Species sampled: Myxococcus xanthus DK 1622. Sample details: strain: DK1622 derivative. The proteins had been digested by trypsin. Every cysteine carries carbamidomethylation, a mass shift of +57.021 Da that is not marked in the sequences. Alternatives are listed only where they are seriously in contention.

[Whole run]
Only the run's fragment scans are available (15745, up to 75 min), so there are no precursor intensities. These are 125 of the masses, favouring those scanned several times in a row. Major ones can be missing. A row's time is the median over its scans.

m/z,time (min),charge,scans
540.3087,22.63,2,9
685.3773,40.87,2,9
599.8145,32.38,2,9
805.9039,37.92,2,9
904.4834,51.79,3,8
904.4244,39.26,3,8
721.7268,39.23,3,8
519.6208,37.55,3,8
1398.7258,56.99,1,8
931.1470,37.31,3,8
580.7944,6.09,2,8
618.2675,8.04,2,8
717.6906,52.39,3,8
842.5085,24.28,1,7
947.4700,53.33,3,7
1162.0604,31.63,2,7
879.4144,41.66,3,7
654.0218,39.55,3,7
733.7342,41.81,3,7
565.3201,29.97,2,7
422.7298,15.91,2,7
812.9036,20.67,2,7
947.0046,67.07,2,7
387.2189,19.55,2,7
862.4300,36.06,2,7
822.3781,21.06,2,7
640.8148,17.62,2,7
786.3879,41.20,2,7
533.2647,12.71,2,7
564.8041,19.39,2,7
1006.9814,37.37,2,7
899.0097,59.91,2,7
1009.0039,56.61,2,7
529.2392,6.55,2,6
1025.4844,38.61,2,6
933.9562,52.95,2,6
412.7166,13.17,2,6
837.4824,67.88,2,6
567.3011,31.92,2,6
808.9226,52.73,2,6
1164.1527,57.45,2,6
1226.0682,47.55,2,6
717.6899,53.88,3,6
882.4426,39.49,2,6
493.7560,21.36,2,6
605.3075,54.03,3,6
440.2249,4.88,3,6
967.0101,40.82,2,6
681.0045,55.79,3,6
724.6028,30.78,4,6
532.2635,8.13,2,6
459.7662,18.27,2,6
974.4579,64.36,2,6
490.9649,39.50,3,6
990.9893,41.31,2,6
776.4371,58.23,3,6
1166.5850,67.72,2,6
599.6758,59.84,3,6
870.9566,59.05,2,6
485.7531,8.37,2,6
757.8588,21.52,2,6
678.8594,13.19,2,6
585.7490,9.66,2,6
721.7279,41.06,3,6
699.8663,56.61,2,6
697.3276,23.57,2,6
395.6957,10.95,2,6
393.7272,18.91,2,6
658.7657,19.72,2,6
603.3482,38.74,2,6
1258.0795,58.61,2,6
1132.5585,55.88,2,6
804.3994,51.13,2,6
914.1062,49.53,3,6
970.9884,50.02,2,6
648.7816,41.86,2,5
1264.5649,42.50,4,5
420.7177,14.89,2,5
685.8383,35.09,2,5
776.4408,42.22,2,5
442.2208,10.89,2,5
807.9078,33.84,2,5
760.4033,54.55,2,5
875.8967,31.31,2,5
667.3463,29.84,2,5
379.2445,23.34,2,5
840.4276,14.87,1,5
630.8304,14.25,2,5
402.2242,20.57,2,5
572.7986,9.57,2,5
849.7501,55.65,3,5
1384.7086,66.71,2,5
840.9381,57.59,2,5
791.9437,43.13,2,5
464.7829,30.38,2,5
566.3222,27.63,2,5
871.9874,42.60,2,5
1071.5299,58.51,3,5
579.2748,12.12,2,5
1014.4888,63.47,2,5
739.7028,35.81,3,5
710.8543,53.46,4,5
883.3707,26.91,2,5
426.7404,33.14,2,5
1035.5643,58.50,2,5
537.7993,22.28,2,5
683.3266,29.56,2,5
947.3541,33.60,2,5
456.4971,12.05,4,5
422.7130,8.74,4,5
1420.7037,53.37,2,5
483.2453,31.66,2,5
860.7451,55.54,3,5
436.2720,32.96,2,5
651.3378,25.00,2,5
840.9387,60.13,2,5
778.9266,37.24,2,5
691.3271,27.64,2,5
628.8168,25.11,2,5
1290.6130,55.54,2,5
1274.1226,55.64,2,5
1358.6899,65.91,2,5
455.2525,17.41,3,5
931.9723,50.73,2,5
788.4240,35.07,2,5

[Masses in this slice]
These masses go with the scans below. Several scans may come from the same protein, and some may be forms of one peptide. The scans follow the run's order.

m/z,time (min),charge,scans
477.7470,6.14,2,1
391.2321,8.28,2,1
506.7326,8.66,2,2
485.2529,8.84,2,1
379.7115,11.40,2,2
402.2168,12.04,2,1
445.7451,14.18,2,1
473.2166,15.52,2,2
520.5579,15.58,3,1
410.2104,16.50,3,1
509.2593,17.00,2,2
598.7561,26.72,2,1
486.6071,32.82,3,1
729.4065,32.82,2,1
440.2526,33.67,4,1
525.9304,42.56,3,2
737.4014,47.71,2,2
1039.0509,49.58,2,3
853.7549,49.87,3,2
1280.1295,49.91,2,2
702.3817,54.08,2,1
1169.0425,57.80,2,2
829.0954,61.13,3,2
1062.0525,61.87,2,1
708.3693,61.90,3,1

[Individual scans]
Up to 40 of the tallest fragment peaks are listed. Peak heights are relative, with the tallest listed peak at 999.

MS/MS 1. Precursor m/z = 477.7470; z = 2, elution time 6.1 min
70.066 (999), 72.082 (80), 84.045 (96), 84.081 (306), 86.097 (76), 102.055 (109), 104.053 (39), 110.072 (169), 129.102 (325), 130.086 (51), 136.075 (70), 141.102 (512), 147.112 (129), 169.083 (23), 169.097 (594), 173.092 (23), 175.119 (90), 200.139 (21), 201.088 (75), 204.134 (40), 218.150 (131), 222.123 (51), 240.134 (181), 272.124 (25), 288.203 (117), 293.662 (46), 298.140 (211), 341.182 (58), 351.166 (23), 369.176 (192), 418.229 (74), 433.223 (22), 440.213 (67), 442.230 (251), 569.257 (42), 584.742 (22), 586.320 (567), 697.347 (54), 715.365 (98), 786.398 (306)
Identified fragments: 70.066 is immonium P; 84.045 is immonium E-H2O; 84.081 is immonium K-NH3; 102.055 is immonium E; 129.102 is y1-H2O; 130.086 is y1-NH3; 141.102 is a2; 147.112 is y1; 169.097 is b2; 173.092 is internal-AE-CO; 200.139 is y2-H2O; 201.088 is internal-AE; 218.150 is y2; 222.123 is b3-H2O; 240.134 is b3; 272.124 is internal-AAE; 293.662 is y6++; 298.140 is internal-PAE; 341.182 is a4; 351.166 is b4-H2O; 369.176 is b4; 418.229 is y4; 433.223 is y9-H2O++; 440.213 is internal-PAAEA; 442.230 is y9++; 586.320 is y6; 697.347 is y7-H2O; 715.365 is y7; 786.398 is y8
Sequence: APAEPAAEAK [secure]
Protein: Uncharacterized protein (MXAN_6673, Q1CXT3)

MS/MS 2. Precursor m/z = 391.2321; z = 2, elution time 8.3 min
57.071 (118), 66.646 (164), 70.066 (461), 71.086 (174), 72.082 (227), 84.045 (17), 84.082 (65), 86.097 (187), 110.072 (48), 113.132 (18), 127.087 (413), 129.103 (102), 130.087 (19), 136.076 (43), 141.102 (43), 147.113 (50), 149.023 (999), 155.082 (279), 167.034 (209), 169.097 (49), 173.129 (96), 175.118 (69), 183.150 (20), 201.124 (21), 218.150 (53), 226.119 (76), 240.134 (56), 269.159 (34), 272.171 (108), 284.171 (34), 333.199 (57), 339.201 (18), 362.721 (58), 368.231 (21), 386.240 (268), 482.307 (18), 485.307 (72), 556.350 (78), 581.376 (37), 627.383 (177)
Identified fragments: 70.066 is immonium P; 72.082 is immonium V; 84.082 is immonium K-NH3; 127.087 is a2; 129.103 is y1-H2O; 130.087 is y1-NH3; 141.102 is internal-PA-CO; 147.113 is y1; 155.082 is b2; 169.097 is internal-PA; 201.124 is y2-NH3; 218.150 is y2; 226.119 is b3; 240.134 is internal-PAA; 339.201 is internal-PAAV; 362.721 is y8++; 368.231 is y4-H2O; 386.240 is y4; 485.307 is y5; 556.350 is y6; 627.383 is y7
Sequence: GPAAVPAAK [probable]
Protein: Acetyltransferase component of pyruvate dehydrogenase complex (pdhC, Q1D8Y6)

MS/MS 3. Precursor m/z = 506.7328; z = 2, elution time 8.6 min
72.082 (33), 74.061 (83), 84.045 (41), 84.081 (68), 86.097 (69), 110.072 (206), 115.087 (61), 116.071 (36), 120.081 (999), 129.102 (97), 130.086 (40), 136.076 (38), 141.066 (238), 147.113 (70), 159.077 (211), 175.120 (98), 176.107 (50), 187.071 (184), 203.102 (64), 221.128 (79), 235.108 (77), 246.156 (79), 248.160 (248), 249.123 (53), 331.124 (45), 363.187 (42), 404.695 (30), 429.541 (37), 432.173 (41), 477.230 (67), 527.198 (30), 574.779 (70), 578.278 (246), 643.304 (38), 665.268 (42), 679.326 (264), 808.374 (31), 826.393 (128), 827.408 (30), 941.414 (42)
Identified fragments: 74.061 is immonium T; 84.081 is immonium K-NH3; 120.081 is immonium F; 129.102 is y1-H2O; 130.086 is y1-NH3; 147.113 is y1; 159.077 is a2; 187.071 is b2; 203.102 is internal-TT; 221.128 is internal-FT-CO; 248.160 is y2; 249.123 is internal-FT; 331.124 is internal-TND; 363.187 is y3; 404.695 is y7-H2O++; 432.173 is internal-TTND; 477.230 is y4; 578.278 is y5; 679.326 is y6; 826.393 is y7; 941.414 is y8
Sequence: ADFTTNDTK [secure]
Protein: PorV/PorQ family protein (MXAN_1424, Q1DCE2)

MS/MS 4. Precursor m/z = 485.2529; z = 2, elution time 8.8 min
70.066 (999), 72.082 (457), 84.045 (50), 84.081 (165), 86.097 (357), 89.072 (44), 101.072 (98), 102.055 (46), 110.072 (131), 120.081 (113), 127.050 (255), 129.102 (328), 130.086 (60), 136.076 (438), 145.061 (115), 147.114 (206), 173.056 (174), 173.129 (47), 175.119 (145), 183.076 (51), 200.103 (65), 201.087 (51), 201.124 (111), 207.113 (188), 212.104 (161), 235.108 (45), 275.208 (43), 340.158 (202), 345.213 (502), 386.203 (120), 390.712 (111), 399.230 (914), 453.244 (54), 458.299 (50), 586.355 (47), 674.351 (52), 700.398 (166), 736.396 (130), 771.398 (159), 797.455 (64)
Identified fragments: 70.066 is immonium P; 84.045 is immonium Q-NH3; 84.081 is immonium K-NH3; 86.097 is immonium L/I; 101.072 is immonium Q; 129.102 is y1-H2O; 130.086 is y1-NH3; 145.061 is a2; 147.114 is y1; 173.056 is b2; 212.104 is internal-PN; 345.213 is y3; 390.712 is y7-NH3++; 399.230 is y7++; 453.244 is internal-PNQI; 458.299 is y4; 586.355 is y5; 700.398 is y6; 797.455 is y7
Sequence: GDPNQIPTK [secure]
Protein: Protein HflC (hflC, Q1D7J8)

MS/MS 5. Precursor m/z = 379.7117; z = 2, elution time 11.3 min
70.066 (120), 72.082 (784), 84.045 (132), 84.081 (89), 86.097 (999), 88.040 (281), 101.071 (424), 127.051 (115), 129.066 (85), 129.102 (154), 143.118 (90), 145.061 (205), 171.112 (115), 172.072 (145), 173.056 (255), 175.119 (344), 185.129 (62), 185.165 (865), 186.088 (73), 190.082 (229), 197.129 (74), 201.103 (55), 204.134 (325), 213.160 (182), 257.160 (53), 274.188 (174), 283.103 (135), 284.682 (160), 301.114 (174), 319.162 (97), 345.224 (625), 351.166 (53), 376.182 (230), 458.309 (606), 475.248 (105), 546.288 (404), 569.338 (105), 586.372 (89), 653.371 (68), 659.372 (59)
Identified fragments: 72.082 is immonium V; 84.045 is immonium Q-NH3; 86.097 is immonium L/I; 88.040 is a1; 101.071 is immonium Q; 143.118 is internal-AV-CO; 145.061 is a2; 171.112 is internal-AV; 173.056 is b2; 175.119 is y1; 185.129 is internal-LA; 186.088 is internal-GQ; 257.160 is y2-NH3; 274.188 is y2; 283.103 is b3-H2O; 301.114 is b3; 345.224 is y3; 458.309 is y4; 569.338 is y5-NH3; 586.372 is y5
Sequence: DGQLAVR [secure]
Protein: Acetyltransferase component of pyruvate dehydrogenase complex (pdhC, Q1D8Y6)

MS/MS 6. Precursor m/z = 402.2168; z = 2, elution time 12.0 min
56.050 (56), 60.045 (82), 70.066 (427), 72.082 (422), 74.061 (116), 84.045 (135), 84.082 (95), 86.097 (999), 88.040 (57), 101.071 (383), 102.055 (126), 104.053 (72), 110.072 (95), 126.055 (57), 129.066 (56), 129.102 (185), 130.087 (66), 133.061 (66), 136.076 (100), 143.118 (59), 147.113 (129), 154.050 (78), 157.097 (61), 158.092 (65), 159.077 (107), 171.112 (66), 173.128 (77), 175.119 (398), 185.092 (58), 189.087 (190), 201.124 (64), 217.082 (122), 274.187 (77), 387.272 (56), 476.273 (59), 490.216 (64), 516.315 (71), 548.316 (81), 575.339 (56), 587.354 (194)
Identified fragments: 60.045 is a1; 72.082 is immonium V; 84.045 is immonium E-H2O; 86.097 is immonium L/I; 102.055 is immonium E; 158.092 is y1-NH3; 175.119 is y1; 189.087 is a2; 217.082 is b2; 274.187 is y2; 387.272 is y3; 516.315 is y4; 587.354 is y5
Sequence: SEAELVR [secure]
Protein: Non-ribosomal peptide synthase/polyketide synthase Ta1 (MXAN_3935, Q1D5F8)

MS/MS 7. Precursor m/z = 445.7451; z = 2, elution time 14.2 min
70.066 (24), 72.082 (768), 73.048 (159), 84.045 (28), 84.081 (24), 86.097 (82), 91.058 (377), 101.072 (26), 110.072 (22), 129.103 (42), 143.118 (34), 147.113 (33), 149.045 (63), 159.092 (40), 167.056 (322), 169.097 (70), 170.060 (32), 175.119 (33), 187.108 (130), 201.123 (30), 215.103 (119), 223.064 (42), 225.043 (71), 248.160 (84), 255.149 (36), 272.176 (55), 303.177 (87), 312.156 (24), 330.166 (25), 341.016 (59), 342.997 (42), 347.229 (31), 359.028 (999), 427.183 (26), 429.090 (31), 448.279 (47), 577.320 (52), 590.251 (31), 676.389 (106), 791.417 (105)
Identified fragments: 72.082 is immonium V; 84.045 is immonium E-H2O; 84.081 is immonium K-NH3; 129.103 is y1-H2O; 147.113 is y1; 187.108 is a2; 215.103 is b2; 248.160 is y2; 312.156 is internal-VET-H2O; 330.166 is internal-VET; 347.229 is y3; 448.279 is y4; 577.320 is y5; 676.389 is y6; 791.417 is y7
Sequence: VDVETVTK [secure]
Protein: Large ribosomal subunit protein uL10 (rplJ, Q1D7U5)

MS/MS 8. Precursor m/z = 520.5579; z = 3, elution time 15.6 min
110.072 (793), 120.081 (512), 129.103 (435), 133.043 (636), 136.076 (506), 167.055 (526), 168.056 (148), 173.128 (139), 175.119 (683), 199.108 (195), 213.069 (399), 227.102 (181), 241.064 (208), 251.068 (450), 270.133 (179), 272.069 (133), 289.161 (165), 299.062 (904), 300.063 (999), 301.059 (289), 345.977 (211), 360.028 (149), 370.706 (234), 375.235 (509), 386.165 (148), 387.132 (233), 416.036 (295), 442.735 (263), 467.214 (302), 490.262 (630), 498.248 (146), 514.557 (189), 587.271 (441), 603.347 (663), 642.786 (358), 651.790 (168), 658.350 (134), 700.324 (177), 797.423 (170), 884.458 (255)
Identified fragments: 110.072 is immonium H; 133.043 is a1; 175.119 is y1; 199.108 is internal-PE-CO; 227.102 is internal-PE; 370.706 is y6++; 375.235 is y3; 387.132 is b3; 442.735 is y8++; 467.214 is y12+++; 490.262 is y4; 498.248 is y9-H2O++; 514.557 is precursor-H2O+++; 587.271 is y10++; 603.347 is y5; 642.786 is y11-H2O++; 651.790 is y11++; 700.324 is y12++; 797.423 is y7; 884.458 is y8
Sequence: CPECESGHLDLSR [secure]
Protein: Lipoprotein (MXAN_3573, Q1D6G0)

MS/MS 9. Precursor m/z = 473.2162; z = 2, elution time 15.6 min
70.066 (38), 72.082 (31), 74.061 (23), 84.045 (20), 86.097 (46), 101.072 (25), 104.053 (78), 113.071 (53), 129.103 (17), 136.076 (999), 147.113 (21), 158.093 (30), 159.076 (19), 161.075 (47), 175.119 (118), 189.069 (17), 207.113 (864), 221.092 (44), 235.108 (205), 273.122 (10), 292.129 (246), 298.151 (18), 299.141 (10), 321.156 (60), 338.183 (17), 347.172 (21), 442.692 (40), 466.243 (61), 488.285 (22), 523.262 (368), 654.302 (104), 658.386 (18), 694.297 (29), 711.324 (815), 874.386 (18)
Identified fragments: 104.053 is immonium M; 136.076 is immonium Y; 158.093 is y1-NH3; 161.075 is internal-GM-CO; 175.119 is y1; 189.069 is internal-GM; 207.113 is a2; 221.092 is internal-YG; 235.108 is b2; 292.129 is b3; 321.156 is y2-NH3; 338.183 is y2; 466.243 is y4; 523.262 is y5; 654.302 is y6; 694.297 is y7-NH3; 711.324 is y7; 874.386 is y8
Sequence: AYGMGGAYR [secure]
Protein: PorV/PorQ family protein (MXAN_1424, Q1DCE2)

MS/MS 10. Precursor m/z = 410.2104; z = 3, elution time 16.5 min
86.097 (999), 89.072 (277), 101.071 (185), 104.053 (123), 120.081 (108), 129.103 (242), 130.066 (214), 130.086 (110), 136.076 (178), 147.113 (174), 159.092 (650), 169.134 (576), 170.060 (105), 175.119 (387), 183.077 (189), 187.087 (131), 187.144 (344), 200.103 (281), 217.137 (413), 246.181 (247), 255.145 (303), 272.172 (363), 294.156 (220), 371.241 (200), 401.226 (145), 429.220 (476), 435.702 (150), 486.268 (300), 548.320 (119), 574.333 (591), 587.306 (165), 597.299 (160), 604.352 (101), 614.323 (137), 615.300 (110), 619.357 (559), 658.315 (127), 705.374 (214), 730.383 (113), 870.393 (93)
Identified fragments: 101.071 is immonium Q; 159.092 is immonium W; 175.119 is y1; 255.145 is y2-NH3; 272.172 is y2; 371.241 is y3; 401.226 is a5; 429.220 is b5; 486.268 is y4; 587.306 is a6; 614.323 is y5; 615.300 is b6
Sequence: RGTGGWQDVPR [secure]
Protein: Lipoprotein (MXAN_3573, Q1D6G0)

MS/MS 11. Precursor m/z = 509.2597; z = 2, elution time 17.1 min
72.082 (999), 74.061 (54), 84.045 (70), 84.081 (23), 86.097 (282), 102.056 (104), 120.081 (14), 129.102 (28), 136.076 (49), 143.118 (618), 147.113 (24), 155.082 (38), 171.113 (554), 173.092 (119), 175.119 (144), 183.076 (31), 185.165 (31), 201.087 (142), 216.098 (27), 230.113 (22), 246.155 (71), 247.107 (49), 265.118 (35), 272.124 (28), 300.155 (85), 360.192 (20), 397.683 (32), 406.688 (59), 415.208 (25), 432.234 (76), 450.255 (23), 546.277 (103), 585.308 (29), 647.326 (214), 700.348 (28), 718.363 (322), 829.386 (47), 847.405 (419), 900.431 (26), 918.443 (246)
Identified fragments: 72.082 is immonium V; 74.061 is immonium T; 84.045 is immonium E-H2O; 102.056 is immonium E; 143.118 is a2; 155.082 is internal-AT-H2O; 171.113 is b2; 173.092 is internal-AT; 175.119 is y1; 183.076 is internal-AE-H2O; 201.087 is internal-AE; 216.098 is internal-TN; 246.155 is y2; 272.124 is internal-AEA; 300.155 is b3; 415.208 is y3-NH3; 432.234 is y3; 546.277 is y4; 647.326 is y5; 700.348 is y6-H2O; 718.363 is y6; 847.405 is y7; 900.431 is y8-H2O; 918.443 is y8
Sequence: VAEATNWAR [secure]
Protein: Probable cytosol aminopeptidase (pepA, Q1D2K4)

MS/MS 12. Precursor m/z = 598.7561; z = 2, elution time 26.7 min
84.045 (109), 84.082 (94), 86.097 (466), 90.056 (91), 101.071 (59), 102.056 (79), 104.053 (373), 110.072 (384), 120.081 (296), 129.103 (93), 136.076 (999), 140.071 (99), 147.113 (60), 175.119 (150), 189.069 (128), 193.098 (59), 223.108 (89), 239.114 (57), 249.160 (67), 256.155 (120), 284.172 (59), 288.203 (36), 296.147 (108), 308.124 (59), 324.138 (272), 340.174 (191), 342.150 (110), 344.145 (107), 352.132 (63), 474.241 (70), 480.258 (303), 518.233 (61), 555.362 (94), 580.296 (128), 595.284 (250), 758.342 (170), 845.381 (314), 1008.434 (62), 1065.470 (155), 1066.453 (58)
Identified fragments: 104.053 is immonium M; 120.081 is immonium F; 136.076 is immonium Y; 175.119 is y1; 189.069 is b2; 308.124 is internal-GYS; 324.138 is a3; 352.132 is b3; 480.258 is y4; 595.284 is y5; 758.342 is y6; 845.381 is y7; 1008.434 is y8; 1065.470 is y9
Sequence: MGYSYDGFTR [secure]
Protein: PorV/PorQ family protein (MXAN_1424, Q1DCE2)

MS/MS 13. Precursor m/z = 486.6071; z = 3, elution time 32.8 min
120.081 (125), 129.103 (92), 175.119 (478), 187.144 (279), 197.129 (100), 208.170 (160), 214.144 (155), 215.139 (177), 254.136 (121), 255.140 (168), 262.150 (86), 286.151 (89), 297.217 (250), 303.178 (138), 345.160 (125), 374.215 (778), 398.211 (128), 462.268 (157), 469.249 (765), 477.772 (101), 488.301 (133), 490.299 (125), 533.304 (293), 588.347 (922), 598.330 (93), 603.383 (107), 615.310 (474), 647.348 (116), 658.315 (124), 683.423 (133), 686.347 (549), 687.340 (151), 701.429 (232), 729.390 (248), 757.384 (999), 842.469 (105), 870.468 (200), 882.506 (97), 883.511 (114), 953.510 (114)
Identified fragments: 175.119 is y1; 187.144 is internal-LT-CO; 197.129 is internal-LT-H2O; 215.139 is internal-LT; 286.151 is y2-NH3; 303.178 is y2; 374.215 is y3; 588.347 is y5; 615.310 is b5; 683.423 is y6-H2O; 686.347 is b6; 701.429 is y6; 729.390 is a7; 757.384 is b7; 842.469 is a8; 870.468 is b8; 953.510 is b9-H2O
Sequence: TRELDAALTLAQR [secure]
Protein: Probable cytosol aminopeptidase (pepA, Q1D2K4)

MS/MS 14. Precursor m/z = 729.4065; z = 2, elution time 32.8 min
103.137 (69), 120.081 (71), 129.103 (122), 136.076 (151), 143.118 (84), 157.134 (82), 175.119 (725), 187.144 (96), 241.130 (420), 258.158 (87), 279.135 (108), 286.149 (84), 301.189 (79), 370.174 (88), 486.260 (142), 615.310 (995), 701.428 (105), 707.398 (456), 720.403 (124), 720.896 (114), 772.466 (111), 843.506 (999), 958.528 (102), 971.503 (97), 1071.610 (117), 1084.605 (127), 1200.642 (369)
The same neutral mass as scan 13, in a different charge state and at about the same time. The peaks in common include that scan's b5, y1 and y6.
Identified fragments: 175.119 is y1; 241.130 is b2-NH3; 258.158 is b2; 286.149 is y2-NH3; 370.174 is b3-NH3; 486.260 is b9++; 615.310 is b5; 701.428 is y6; 720.403 is precursor-H2O++; 720.896 is precursor-NH3++; 772.466 is y7; 843.506 is y8; 958.528 is y9; 971.503 is b9; 1071.610 is y10; 1084.605 is b10; 1200.642 is y11
Sequence: TRELDAALTLAQR [secure]
Protein: Probable cytosol aminopeptidase (pepA, Q1D2K4)

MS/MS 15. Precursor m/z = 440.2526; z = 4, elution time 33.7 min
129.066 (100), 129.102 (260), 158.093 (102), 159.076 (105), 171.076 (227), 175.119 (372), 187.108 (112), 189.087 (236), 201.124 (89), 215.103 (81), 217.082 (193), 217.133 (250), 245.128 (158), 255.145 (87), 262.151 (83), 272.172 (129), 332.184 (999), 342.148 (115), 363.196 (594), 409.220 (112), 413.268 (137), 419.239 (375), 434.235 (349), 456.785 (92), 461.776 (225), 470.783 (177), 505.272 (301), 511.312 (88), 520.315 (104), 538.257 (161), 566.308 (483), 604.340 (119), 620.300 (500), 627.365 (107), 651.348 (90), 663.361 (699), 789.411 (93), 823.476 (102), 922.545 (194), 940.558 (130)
Identified fragments: 158.093 is y1-NH3; 175.119 is y1; 245.128 is y2-NH3; 262.151 is y2; 363.196 is y3; 434.235 is y4; 461.776 is b9-H2O++; 470.783 is b9++; 505.272 is y5; 511.312 is b10-H2O++; 520.315 is b10++; 620.300 is y6; 627.365 is b12++; 922.545 is b9-H2O; 940.558 is b9
Sequence: RKEGLLGVSVVDAATSR [secure]
Protein: PorV/PorQ family protein (MXAN_1424, Q1DCE2)

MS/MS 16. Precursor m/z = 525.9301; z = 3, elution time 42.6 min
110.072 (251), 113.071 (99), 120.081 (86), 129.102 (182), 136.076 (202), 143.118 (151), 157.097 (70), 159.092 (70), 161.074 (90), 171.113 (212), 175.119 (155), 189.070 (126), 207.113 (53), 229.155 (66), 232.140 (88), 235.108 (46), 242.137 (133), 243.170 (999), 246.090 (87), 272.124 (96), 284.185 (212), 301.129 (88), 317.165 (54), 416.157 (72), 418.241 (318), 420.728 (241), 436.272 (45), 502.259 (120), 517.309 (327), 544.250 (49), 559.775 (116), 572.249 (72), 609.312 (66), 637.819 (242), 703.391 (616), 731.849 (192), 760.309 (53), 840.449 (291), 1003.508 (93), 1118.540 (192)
Identified fragments: 110.072 is immonium H; 129.102 is internal-GV-CO; 136.076 is immonium Y; 143.118 is a2; 157.097 is internal-GV; 159.092 is immonium W; 161.074 is internal-GM-CO; 171.113 is b2; 175.119 is y1; 189.070 is internal-GM; 232.140 is y2; 246.090 is internal-GMG; 272.124 is internal-GVD; 301.129 is internal-YH; 416.157 is internal-DYH; 418.241 is y4; 420.728 is y7++; 502.259 is y8++; 517.309 is y5; 559.775 is y9++; 609.312 is y10++; 637.819 is y11++; 703.391 is y6; 731.849 is y13++; 840.449 is y7; 1003.508 is y8; 1118.540 is y9
Sequence: LGMGVDYHWVSVGR [secure]
Protein: PorV/PorQ family protein (MXAN_1424, Q1DCE2)

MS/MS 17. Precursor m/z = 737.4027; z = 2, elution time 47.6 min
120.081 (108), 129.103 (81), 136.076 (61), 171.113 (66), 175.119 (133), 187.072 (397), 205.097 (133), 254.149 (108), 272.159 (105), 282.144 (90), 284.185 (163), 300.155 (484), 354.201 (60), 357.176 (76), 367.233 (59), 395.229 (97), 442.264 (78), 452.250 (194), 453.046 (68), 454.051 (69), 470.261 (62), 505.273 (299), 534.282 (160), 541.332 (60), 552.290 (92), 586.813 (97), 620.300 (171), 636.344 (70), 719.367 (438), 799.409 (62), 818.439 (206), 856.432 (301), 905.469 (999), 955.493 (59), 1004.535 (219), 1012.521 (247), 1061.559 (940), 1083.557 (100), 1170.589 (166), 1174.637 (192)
Against scan 15, this peptide measures about 284.19 Da lighter. Recurring here: scan 15's y1, y5 and y6.
Identified fragments: 171.113 is internal-GL; 175.119 is y1; 187.072 is b2; 272.159 is a3; 282.144 is b3-H2O; 300.155 is b3; 357.176 is internal-VDAA; 395.229 is b4-H2O; 442.264 is a5; 452.250 is b5-H2O; 470.261 is b5; 505.273 is y5; 620.300 is y6; 719.367 is y7; 818.439 is y8; 905.469 is y9; 1004.535 is y10; 1061.559 is y11; 1174.637 is y12
Sequence: EGLLGVSVVDAATSR [probable]
Protein: PorV/PorQ family protein (MXAN_1424, Q1DCE2)
Likely interfering peptide: FGVSAGVGYSFGAVR [z=2] - 205.097 is b2; 636.344 is y6; 799.409 is y7; 856.432 is y8; 1012.521 is y10; 1083.557 is y11; 1170.589 is y12

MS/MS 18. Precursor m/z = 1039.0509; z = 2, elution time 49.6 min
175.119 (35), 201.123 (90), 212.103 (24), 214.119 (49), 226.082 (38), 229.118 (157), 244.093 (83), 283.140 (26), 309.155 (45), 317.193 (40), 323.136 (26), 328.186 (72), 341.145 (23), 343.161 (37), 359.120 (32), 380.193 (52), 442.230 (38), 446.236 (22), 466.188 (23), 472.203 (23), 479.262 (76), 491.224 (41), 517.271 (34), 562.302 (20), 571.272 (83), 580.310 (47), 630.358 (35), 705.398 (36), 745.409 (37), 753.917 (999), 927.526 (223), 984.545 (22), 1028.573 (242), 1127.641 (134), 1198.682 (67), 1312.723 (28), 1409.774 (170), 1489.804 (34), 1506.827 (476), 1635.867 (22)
Identified fragments: 175.119 is y1; 201.123 is a2; 212.103 is internal-PN; 214.119 is internal-VN; 226.082 is internal-NE-H2O; 229.118 is b2; 244.093 is internal-NE; 283.140 is internal-PNA; 309.155 is internal-PPN; 317.193 is y3; 323.136 is internal-NEP-H2O; 328.186 is b3; 341.145 is internal-NEP; 343.161 is internal-VNE; 380.193 is internal-PPNA; 442.230 is b4; 446.236 is y4; 479.262 is internal-PPNAV; 517.271 is y5; 571.272 is b5; 580.310 is internal-PPNAVT; 630.358 is y6; 745.409 is y15-NH3++; 753.917 is y15++; 927.526 is y9; 1028.573 is y10; 1127.641 is y11; 1198.682 is y12; 1312.723 is y13; 1409.774 is y14; 1489.804 is y15-NH3; 1506.827 is y15; 1635.867 is y16
Sequence: DLVNEPPNAVTPTVLAEAAR [secure]
Protein: Probable cytosol aminopeptidase (pepA, Q1D2K4)

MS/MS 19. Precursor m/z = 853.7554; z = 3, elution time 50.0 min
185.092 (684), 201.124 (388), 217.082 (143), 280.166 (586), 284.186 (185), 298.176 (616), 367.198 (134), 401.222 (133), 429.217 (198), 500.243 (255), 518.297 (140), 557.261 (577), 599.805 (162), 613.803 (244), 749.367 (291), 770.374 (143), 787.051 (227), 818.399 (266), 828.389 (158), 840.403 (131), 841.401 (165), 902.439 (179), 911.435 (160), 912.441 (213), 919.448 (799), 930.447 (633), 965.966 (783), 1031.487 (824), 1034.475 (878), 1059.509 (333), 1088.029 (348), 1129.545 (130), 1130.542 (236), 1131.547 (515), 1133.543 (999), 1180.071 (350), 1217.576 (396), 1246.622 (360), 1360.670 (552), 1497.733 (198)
Identified fragments: 185.092 is internal-SP; 201.124 is b2; 217.082 is internal-DT; 280.166 is b3-H2O; 298.176 is b3; 367.198 is b4-H2O; 429.217 is internal-PSLM; 518.297 is y4; 749.367 is y13++; 787.051 is y22+++; 818.399 is y7; 919.448 is y8; 930.447 is y17++; 965.966 is y18++; 1031.487 is y19++; 1034.475 is y9; 1088.029 is y20++; 1131.547 is y21++; 1133.543 is y10; 1180.071 is y22++; 1246.622 is y11; 1360.670 is y12; 1497.733 is y13
Sequence: LSPSLMAGFSAHNIVDTGNEELTR [secure]
Protein: PorV/PorQ family protein (MXAN_1424, Q1DCE2)

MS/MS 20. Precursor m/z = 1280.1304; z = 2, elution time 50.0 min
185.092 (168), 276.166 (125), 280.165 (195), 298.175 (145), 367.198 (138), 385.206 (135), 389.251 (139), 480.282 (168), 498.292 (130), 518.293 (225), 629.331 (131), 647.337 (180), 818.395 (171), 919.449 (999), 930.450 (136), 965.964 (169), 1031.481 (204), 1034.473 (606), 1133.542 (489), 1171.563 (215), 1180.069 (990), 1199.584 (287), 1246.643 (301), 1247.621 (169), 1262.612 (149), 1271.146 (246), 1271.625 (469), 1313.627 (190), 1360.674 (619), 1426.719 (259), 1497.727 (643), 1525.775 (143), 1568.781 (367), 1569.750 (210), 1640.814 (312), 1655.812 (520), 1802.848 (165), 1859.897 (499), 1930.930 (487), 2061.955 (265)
Same neutral mass as scan 19, in a different charge state and at about the same time. The peaks in common include scan 19's y10, y11, y12, y13, y17++, y18++, y19++ and y22++.
Identified fragments: 185.092 is internal-SP; 276.166 is y2; 280.165 is b3-H2O; 298.175 is b3; 367.198 is b4-H2O; 385.206 is b4; 389.251 is y3; 480.282 is b5-H2O; 498.292 is b5; 518.293 is y4; 629.331 is b6; 647.337 is y5; 818.395 is y7; 919.449 is y8; 930.450 is y17++; 965.964 is y18++; 1031.481 is y19++; 1034.473 is y9; 1133.542 is y10; 1171.563 is y22-NH3++; 1180.069 is y22++; 1199.584 is b12; 1246.643 is y11; 1271.146 is precursor-H2O++; 1271.625 is precursor-NH3++; 1313.627 is b13; 1360.674 is y12; 1426.719 is b14; 1497.727 is y13; 1525.775 is b15; 1568.781 is y14; 1640.814 is b16; 1655.812 is y15; 1802.848 is y16; 1859.897 is y17; 1930.930 is y18; 2061.955 is y19
Sequence: LSPSLMAGFSAHNIVDTGNEELTR [secure]
Protein: PorV/PorQ family protein (MXAN_1424, Q1DCE2)

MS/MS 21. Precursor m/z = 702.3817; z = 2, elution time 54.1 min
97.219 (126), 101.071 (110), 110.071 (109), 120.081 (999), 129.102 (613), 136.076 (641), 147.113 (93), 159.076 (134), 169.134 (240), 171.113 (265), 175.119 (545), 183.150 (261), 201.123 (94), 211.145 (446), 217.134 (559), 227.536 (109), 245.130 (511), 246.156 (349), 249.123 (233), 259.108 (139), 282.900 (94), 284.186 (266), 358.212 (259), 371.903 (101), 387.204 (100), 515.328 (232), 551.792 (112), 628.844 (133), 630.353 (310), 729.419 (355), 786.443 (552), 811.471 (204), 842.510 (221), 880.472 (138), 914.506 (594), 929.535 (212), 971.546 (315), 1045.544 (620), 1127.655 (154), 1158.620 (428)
Identified fragments: 101.071 is immonium Q; 120.081 is immonium F; 175.119 is y1; 249.123 is a2; 259.108 is b2-H2O; 515.328 is y4; 628.844 is y11-H2O++; 630.353 is y5; 729.419 is y6; 842.510 is y7; 971.546 is y8; 1127.655 is y10
Sequence: EFGVELVDVQIR [secure]
Protein: Protein HflC (hflC, Q1D7J8)
Likely interfering peptide: FPLMQGLQLEAR [z=2] - 245.130 is b2; 246.156 is y2; 358.212 is b3; 786.443 is y7; 914.506 is y8; 1045.544 is y9; 1158.620 is y10

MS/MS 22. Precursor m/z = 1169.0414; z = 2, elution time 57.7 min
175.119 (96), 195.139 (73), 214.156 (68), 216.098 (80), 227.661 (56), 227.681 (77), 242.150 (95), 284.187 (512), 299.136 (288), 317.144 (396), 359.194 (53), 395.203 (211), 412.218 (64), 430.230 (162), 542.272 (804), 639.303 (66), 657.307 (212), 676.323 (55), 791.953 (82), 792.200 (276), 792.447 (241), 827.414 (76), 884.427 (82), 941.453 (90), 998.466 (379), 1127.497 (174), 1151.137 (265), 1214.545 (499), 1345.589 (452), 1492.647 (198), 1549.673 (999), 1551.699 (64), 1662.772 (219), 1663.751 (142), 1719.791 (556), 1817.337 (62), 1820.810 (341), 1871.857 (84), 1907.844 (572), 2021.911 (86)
Identified fragments: 175.119 is y1; 214.156 is internal-QI-CO; 216.098 is internal-SQ; 242.150 is internal-QI; 299.136 is b3-H2O; 317.144 is b3; 359.194 is internal-ISTG; 395.203 is y3; 412.218 is b4-H2O; 430.230 is b4; 542.272 is y4; 657.307 is y5; 827.414 is y7; 884.427 is y8; 941.453 is y9; 998.466 is y10; 1127.497 is y11; 1214.545 is y12; 1345.589 is y13; 1492.647 is y14; 1549.673 is y15; 1662.772 is y16; 1663.751 is b18-NH3; 1719.791 is y17; 1820.810 is y18; 1907.844 is y19
Sequence: TSQISTGLGFMSEGGGGLDFGYR [secure]
Protein: PorV/PorQ family protein (MXAN_1424, Q1DCE2)

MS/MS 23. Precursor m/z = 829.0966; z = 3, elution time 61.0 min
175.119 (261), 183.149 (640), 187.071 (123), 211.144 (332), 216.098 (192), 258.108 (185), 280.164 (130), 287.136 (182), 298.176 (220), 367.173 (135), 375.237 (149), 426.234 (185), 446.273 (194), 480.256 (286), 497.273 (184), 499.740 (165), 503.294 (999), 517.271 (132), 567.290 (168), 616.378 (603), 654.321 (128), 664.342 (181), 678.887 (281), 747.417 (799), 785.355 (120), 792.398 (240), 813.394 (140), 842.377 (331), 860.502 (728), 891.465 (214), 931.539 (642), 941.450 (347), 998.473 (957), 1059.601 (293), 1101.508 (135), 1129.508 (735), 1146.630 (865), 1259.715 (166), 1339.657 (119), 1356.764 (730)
Identified fragments: 175.119 is y1; 183.149 is internal-PI-CO; 211.144 is internal-PI; 216.098 is internal-SQ; 280.164 is internal-PIS-H2O; 287.136 is internal-SQA; 298.176 is internal-PIS; 367.173 is b4; 375.237 is y3; 426.234 is internal-PISQ; 446.273 is y4; 480.256 is b5; 497.273 is internal-PISQA; 499.740 is b11++; 503.294 is y5; 567.290 is b6; 616.378 is y6; 654.321 is b7; 678.887 is y13++; 747.417 is y7; 785.355 is b8; 813.394 is b17++; 842.377 is b9; 860.502 is y8; 931.539 is y9; 941.450 is b10; 998.473 is b11; 1059.601 is y10; 1129.508 is b12; 1146.630 is y11; 1259.715 is y12; 1339.657 is b14; 1356.764 is y13
Sequence: ASAHLSSMGVGMPISQALMLGATVR [secure]
Protein: PorV/PorQ family protein (MXAN_1424, Q1DCE2)

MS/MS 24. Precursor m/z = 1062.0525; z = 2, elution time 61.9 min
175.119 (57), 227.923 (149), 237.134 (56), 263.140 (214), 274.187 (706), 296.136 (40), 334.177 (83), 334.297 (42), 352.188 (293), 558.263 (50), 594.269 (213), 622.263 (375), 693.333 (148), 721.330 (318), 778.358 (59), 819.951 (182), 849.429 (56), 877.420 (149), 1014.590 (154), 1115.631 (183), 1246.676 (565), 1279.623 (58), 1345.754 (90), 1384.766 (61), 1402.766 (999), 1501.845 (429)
Identified fragments: 175.119 is y1; 237.134 is internal-HV; 274.187 is y2; 296.136 is internal-SAH; 594.269 is a5; 622.263 is b5; 693.333 is a6; 721.330 is b6; 778.358 is b7; 819.951 is y16++; 849.429 is a8; 877.420 is b8; 1014.590 is y10; 1115.631 is y11; 1246.676 is y12; 1279.623 is b12; 1345.754 is y13; 1384.766 is y14-H2O; 1402.766 is y14; 1501.845 is y15
Sequence: YYSAHVGVMTGLLTLAGDVR [secure]
Protein: PorV/PorQ family protein (MXAN_1424, Q1DCE2)

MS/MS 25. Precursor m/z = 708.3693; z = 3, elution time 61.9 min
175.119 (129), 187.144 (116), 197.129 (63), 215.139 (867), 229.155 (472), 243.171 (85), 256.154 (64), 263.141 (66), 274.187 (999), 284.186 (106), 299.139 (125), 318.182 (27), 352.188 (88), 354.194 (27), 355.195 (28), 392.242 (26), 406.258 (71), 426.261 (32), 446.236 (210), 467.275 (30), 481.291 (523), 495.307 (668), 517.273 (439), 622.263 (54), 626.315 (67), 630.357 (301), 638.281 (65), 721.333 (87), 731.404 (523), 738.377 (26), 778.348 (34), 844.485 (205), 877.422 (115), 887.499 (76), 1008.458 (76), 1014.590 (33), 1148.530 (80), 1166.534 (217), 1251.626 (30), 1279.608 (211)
The same neutral mass as scan 24, in a different charge state and at about the same time. Recurring here: scan 24's b5, b6, b7, b8, b12, y1, y2 and y10.
Identified fragments: 175.119 is y1; 187.144 is internal-LT-CO; 197.129 is internal-LT-H2O; 215.139 is internal-LT; 274.187 is y2; 299.139 is a2; 446.236 is y4; 517.273 is y5; 622.263 is b5; 630.357 is y6; 721.333 is b6; 731.404 is y7; 738.377 is b14-H2O++; 778.348 is b7; 844.485 is y8; 877.422 is b8; 1008.458 is b9; 1014.590 is y10; 1148.530 is b11-H2O; 1166.534 is b11; 1251.626 is a12; 1279.608 is b12
Sequence: YYSAHVGVMTGLLTLAGDVR [secure]
Protein: PorV/PorQ family protein (MXAN_1424, Q1DCE2)

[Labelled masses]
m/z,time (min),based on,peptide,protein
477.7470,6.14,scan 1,APAEPAAEAK,Uncharacterized protein (Q1CXT3)
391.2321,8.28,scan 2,GPAAVPAAK,pdhC
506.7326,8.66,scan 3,ADFTTNDTK,PorV/PorQ family protein (Q1DCE2)
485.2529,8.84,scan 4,GDPNQIPTK,hflC
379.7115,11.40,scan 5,DGQLAVR,pdhC
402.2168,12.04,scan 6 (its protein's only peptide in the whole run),SEAELVR,Non-ribosomal peptide synthase/polyketide synthase Ta1 (Q1D5F8) (rests on one peptide)
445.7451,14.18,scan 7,VDVETVTK,rplJ
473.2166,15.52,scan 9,AYGMGGAYR,PorV/PorQ family protein (Q1DCE2)
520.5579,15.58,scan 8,CPECESGHLDLSR,Lipoprotein (Q1D6G0)
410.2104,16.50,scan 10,RGTGGWQDVPR,Lipoprotein (Q1D6G0)
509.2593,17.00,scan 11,VAEATNWAR,pepA
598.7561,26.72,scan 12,MGYSYDGFTR,PorV/PorQ family protein (Q1DCE2)
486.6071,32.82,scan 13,TRELDAALTLAQR,pepA
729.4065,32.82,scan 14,TRELDAALTLAQR,pepA
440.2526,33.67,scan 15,RKEGLLGVSVVDAATSR,PorV/PorQ family protein (Q1DCE2)
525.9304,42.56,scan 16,LGMGVDYHWVSVGR,PorV/PorQ family protein (Q1DCE2)
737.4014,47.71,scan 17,EGLLGVSVVDAATSR,PorV/PorQ family protein (Q1DCE2)
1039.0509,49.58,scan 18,DLVNEPPNAVTPTVLAEAAR,pepA
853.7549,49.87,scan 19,LSPSLMAGFSAHNIVDTGNEELTR,PorV/PorQ family protein (Q1DCE2)
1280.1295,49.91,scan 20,LSPSLMAGFSAHNIVDTGNEELTR,PorV/PorQ family protein (Q1DCE2)
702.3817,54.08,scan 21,EFGVELVDVQIR,hflC
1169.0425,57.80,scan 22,TSQISTGLGFMSEGGGGLDFGYR,PorV/PorQ family protein (Q1DCE2)
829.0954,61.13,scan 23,ASAHLSSMGVGMPISQALMLGATVR,PorV/PorQ family protein (Q1DCE2)
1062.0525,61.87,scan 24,YYSAHVGVMTGLLTLAGDVR,PorV/PorQ family protein (Q1DCE2)
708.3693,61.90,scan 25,YYSAHVGVMTGLLTLAGDVR,PorV/PorQ family protein (Q1DCE2)

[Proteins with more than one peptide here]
- Scans 2 and 5: 2 peptides of Acetyltransferase component of pyruvate dehydrogenase complex (pdhC, Q1D8Y6). These scans cover residues 282-290 and 483-489 of its 527 residues.
- Scans 3, 9, 12, 15, 16, 17, 19, 20, 22, 23, 24 and 25: 10 peptides of PorV/PorQ family protein (MXAN_1424, Q1DCE2). These scans cover residues 33-41, 75-105, 110-134, 158-210 and 230-262 of its 282 residues.
- Scans 4 and 21: 2 peptides of Protein HflC (hflC, Q1D7J8). These scans cover residues 72-80 and 182-193 of its 313 residues.
- Scans 8 and 10: 2 peptides of Lipoprotein (MXAN_3573, Q1D6G0). These scans cover residues 102-114 and 174-184 of its 233 residues.
- Scans 11, 13, 14 and 18: 3 peptides of Probable cytosol aminopeptidase (pepA, Q1D2K4). These scans cover residues 170-211 of its 531 residues.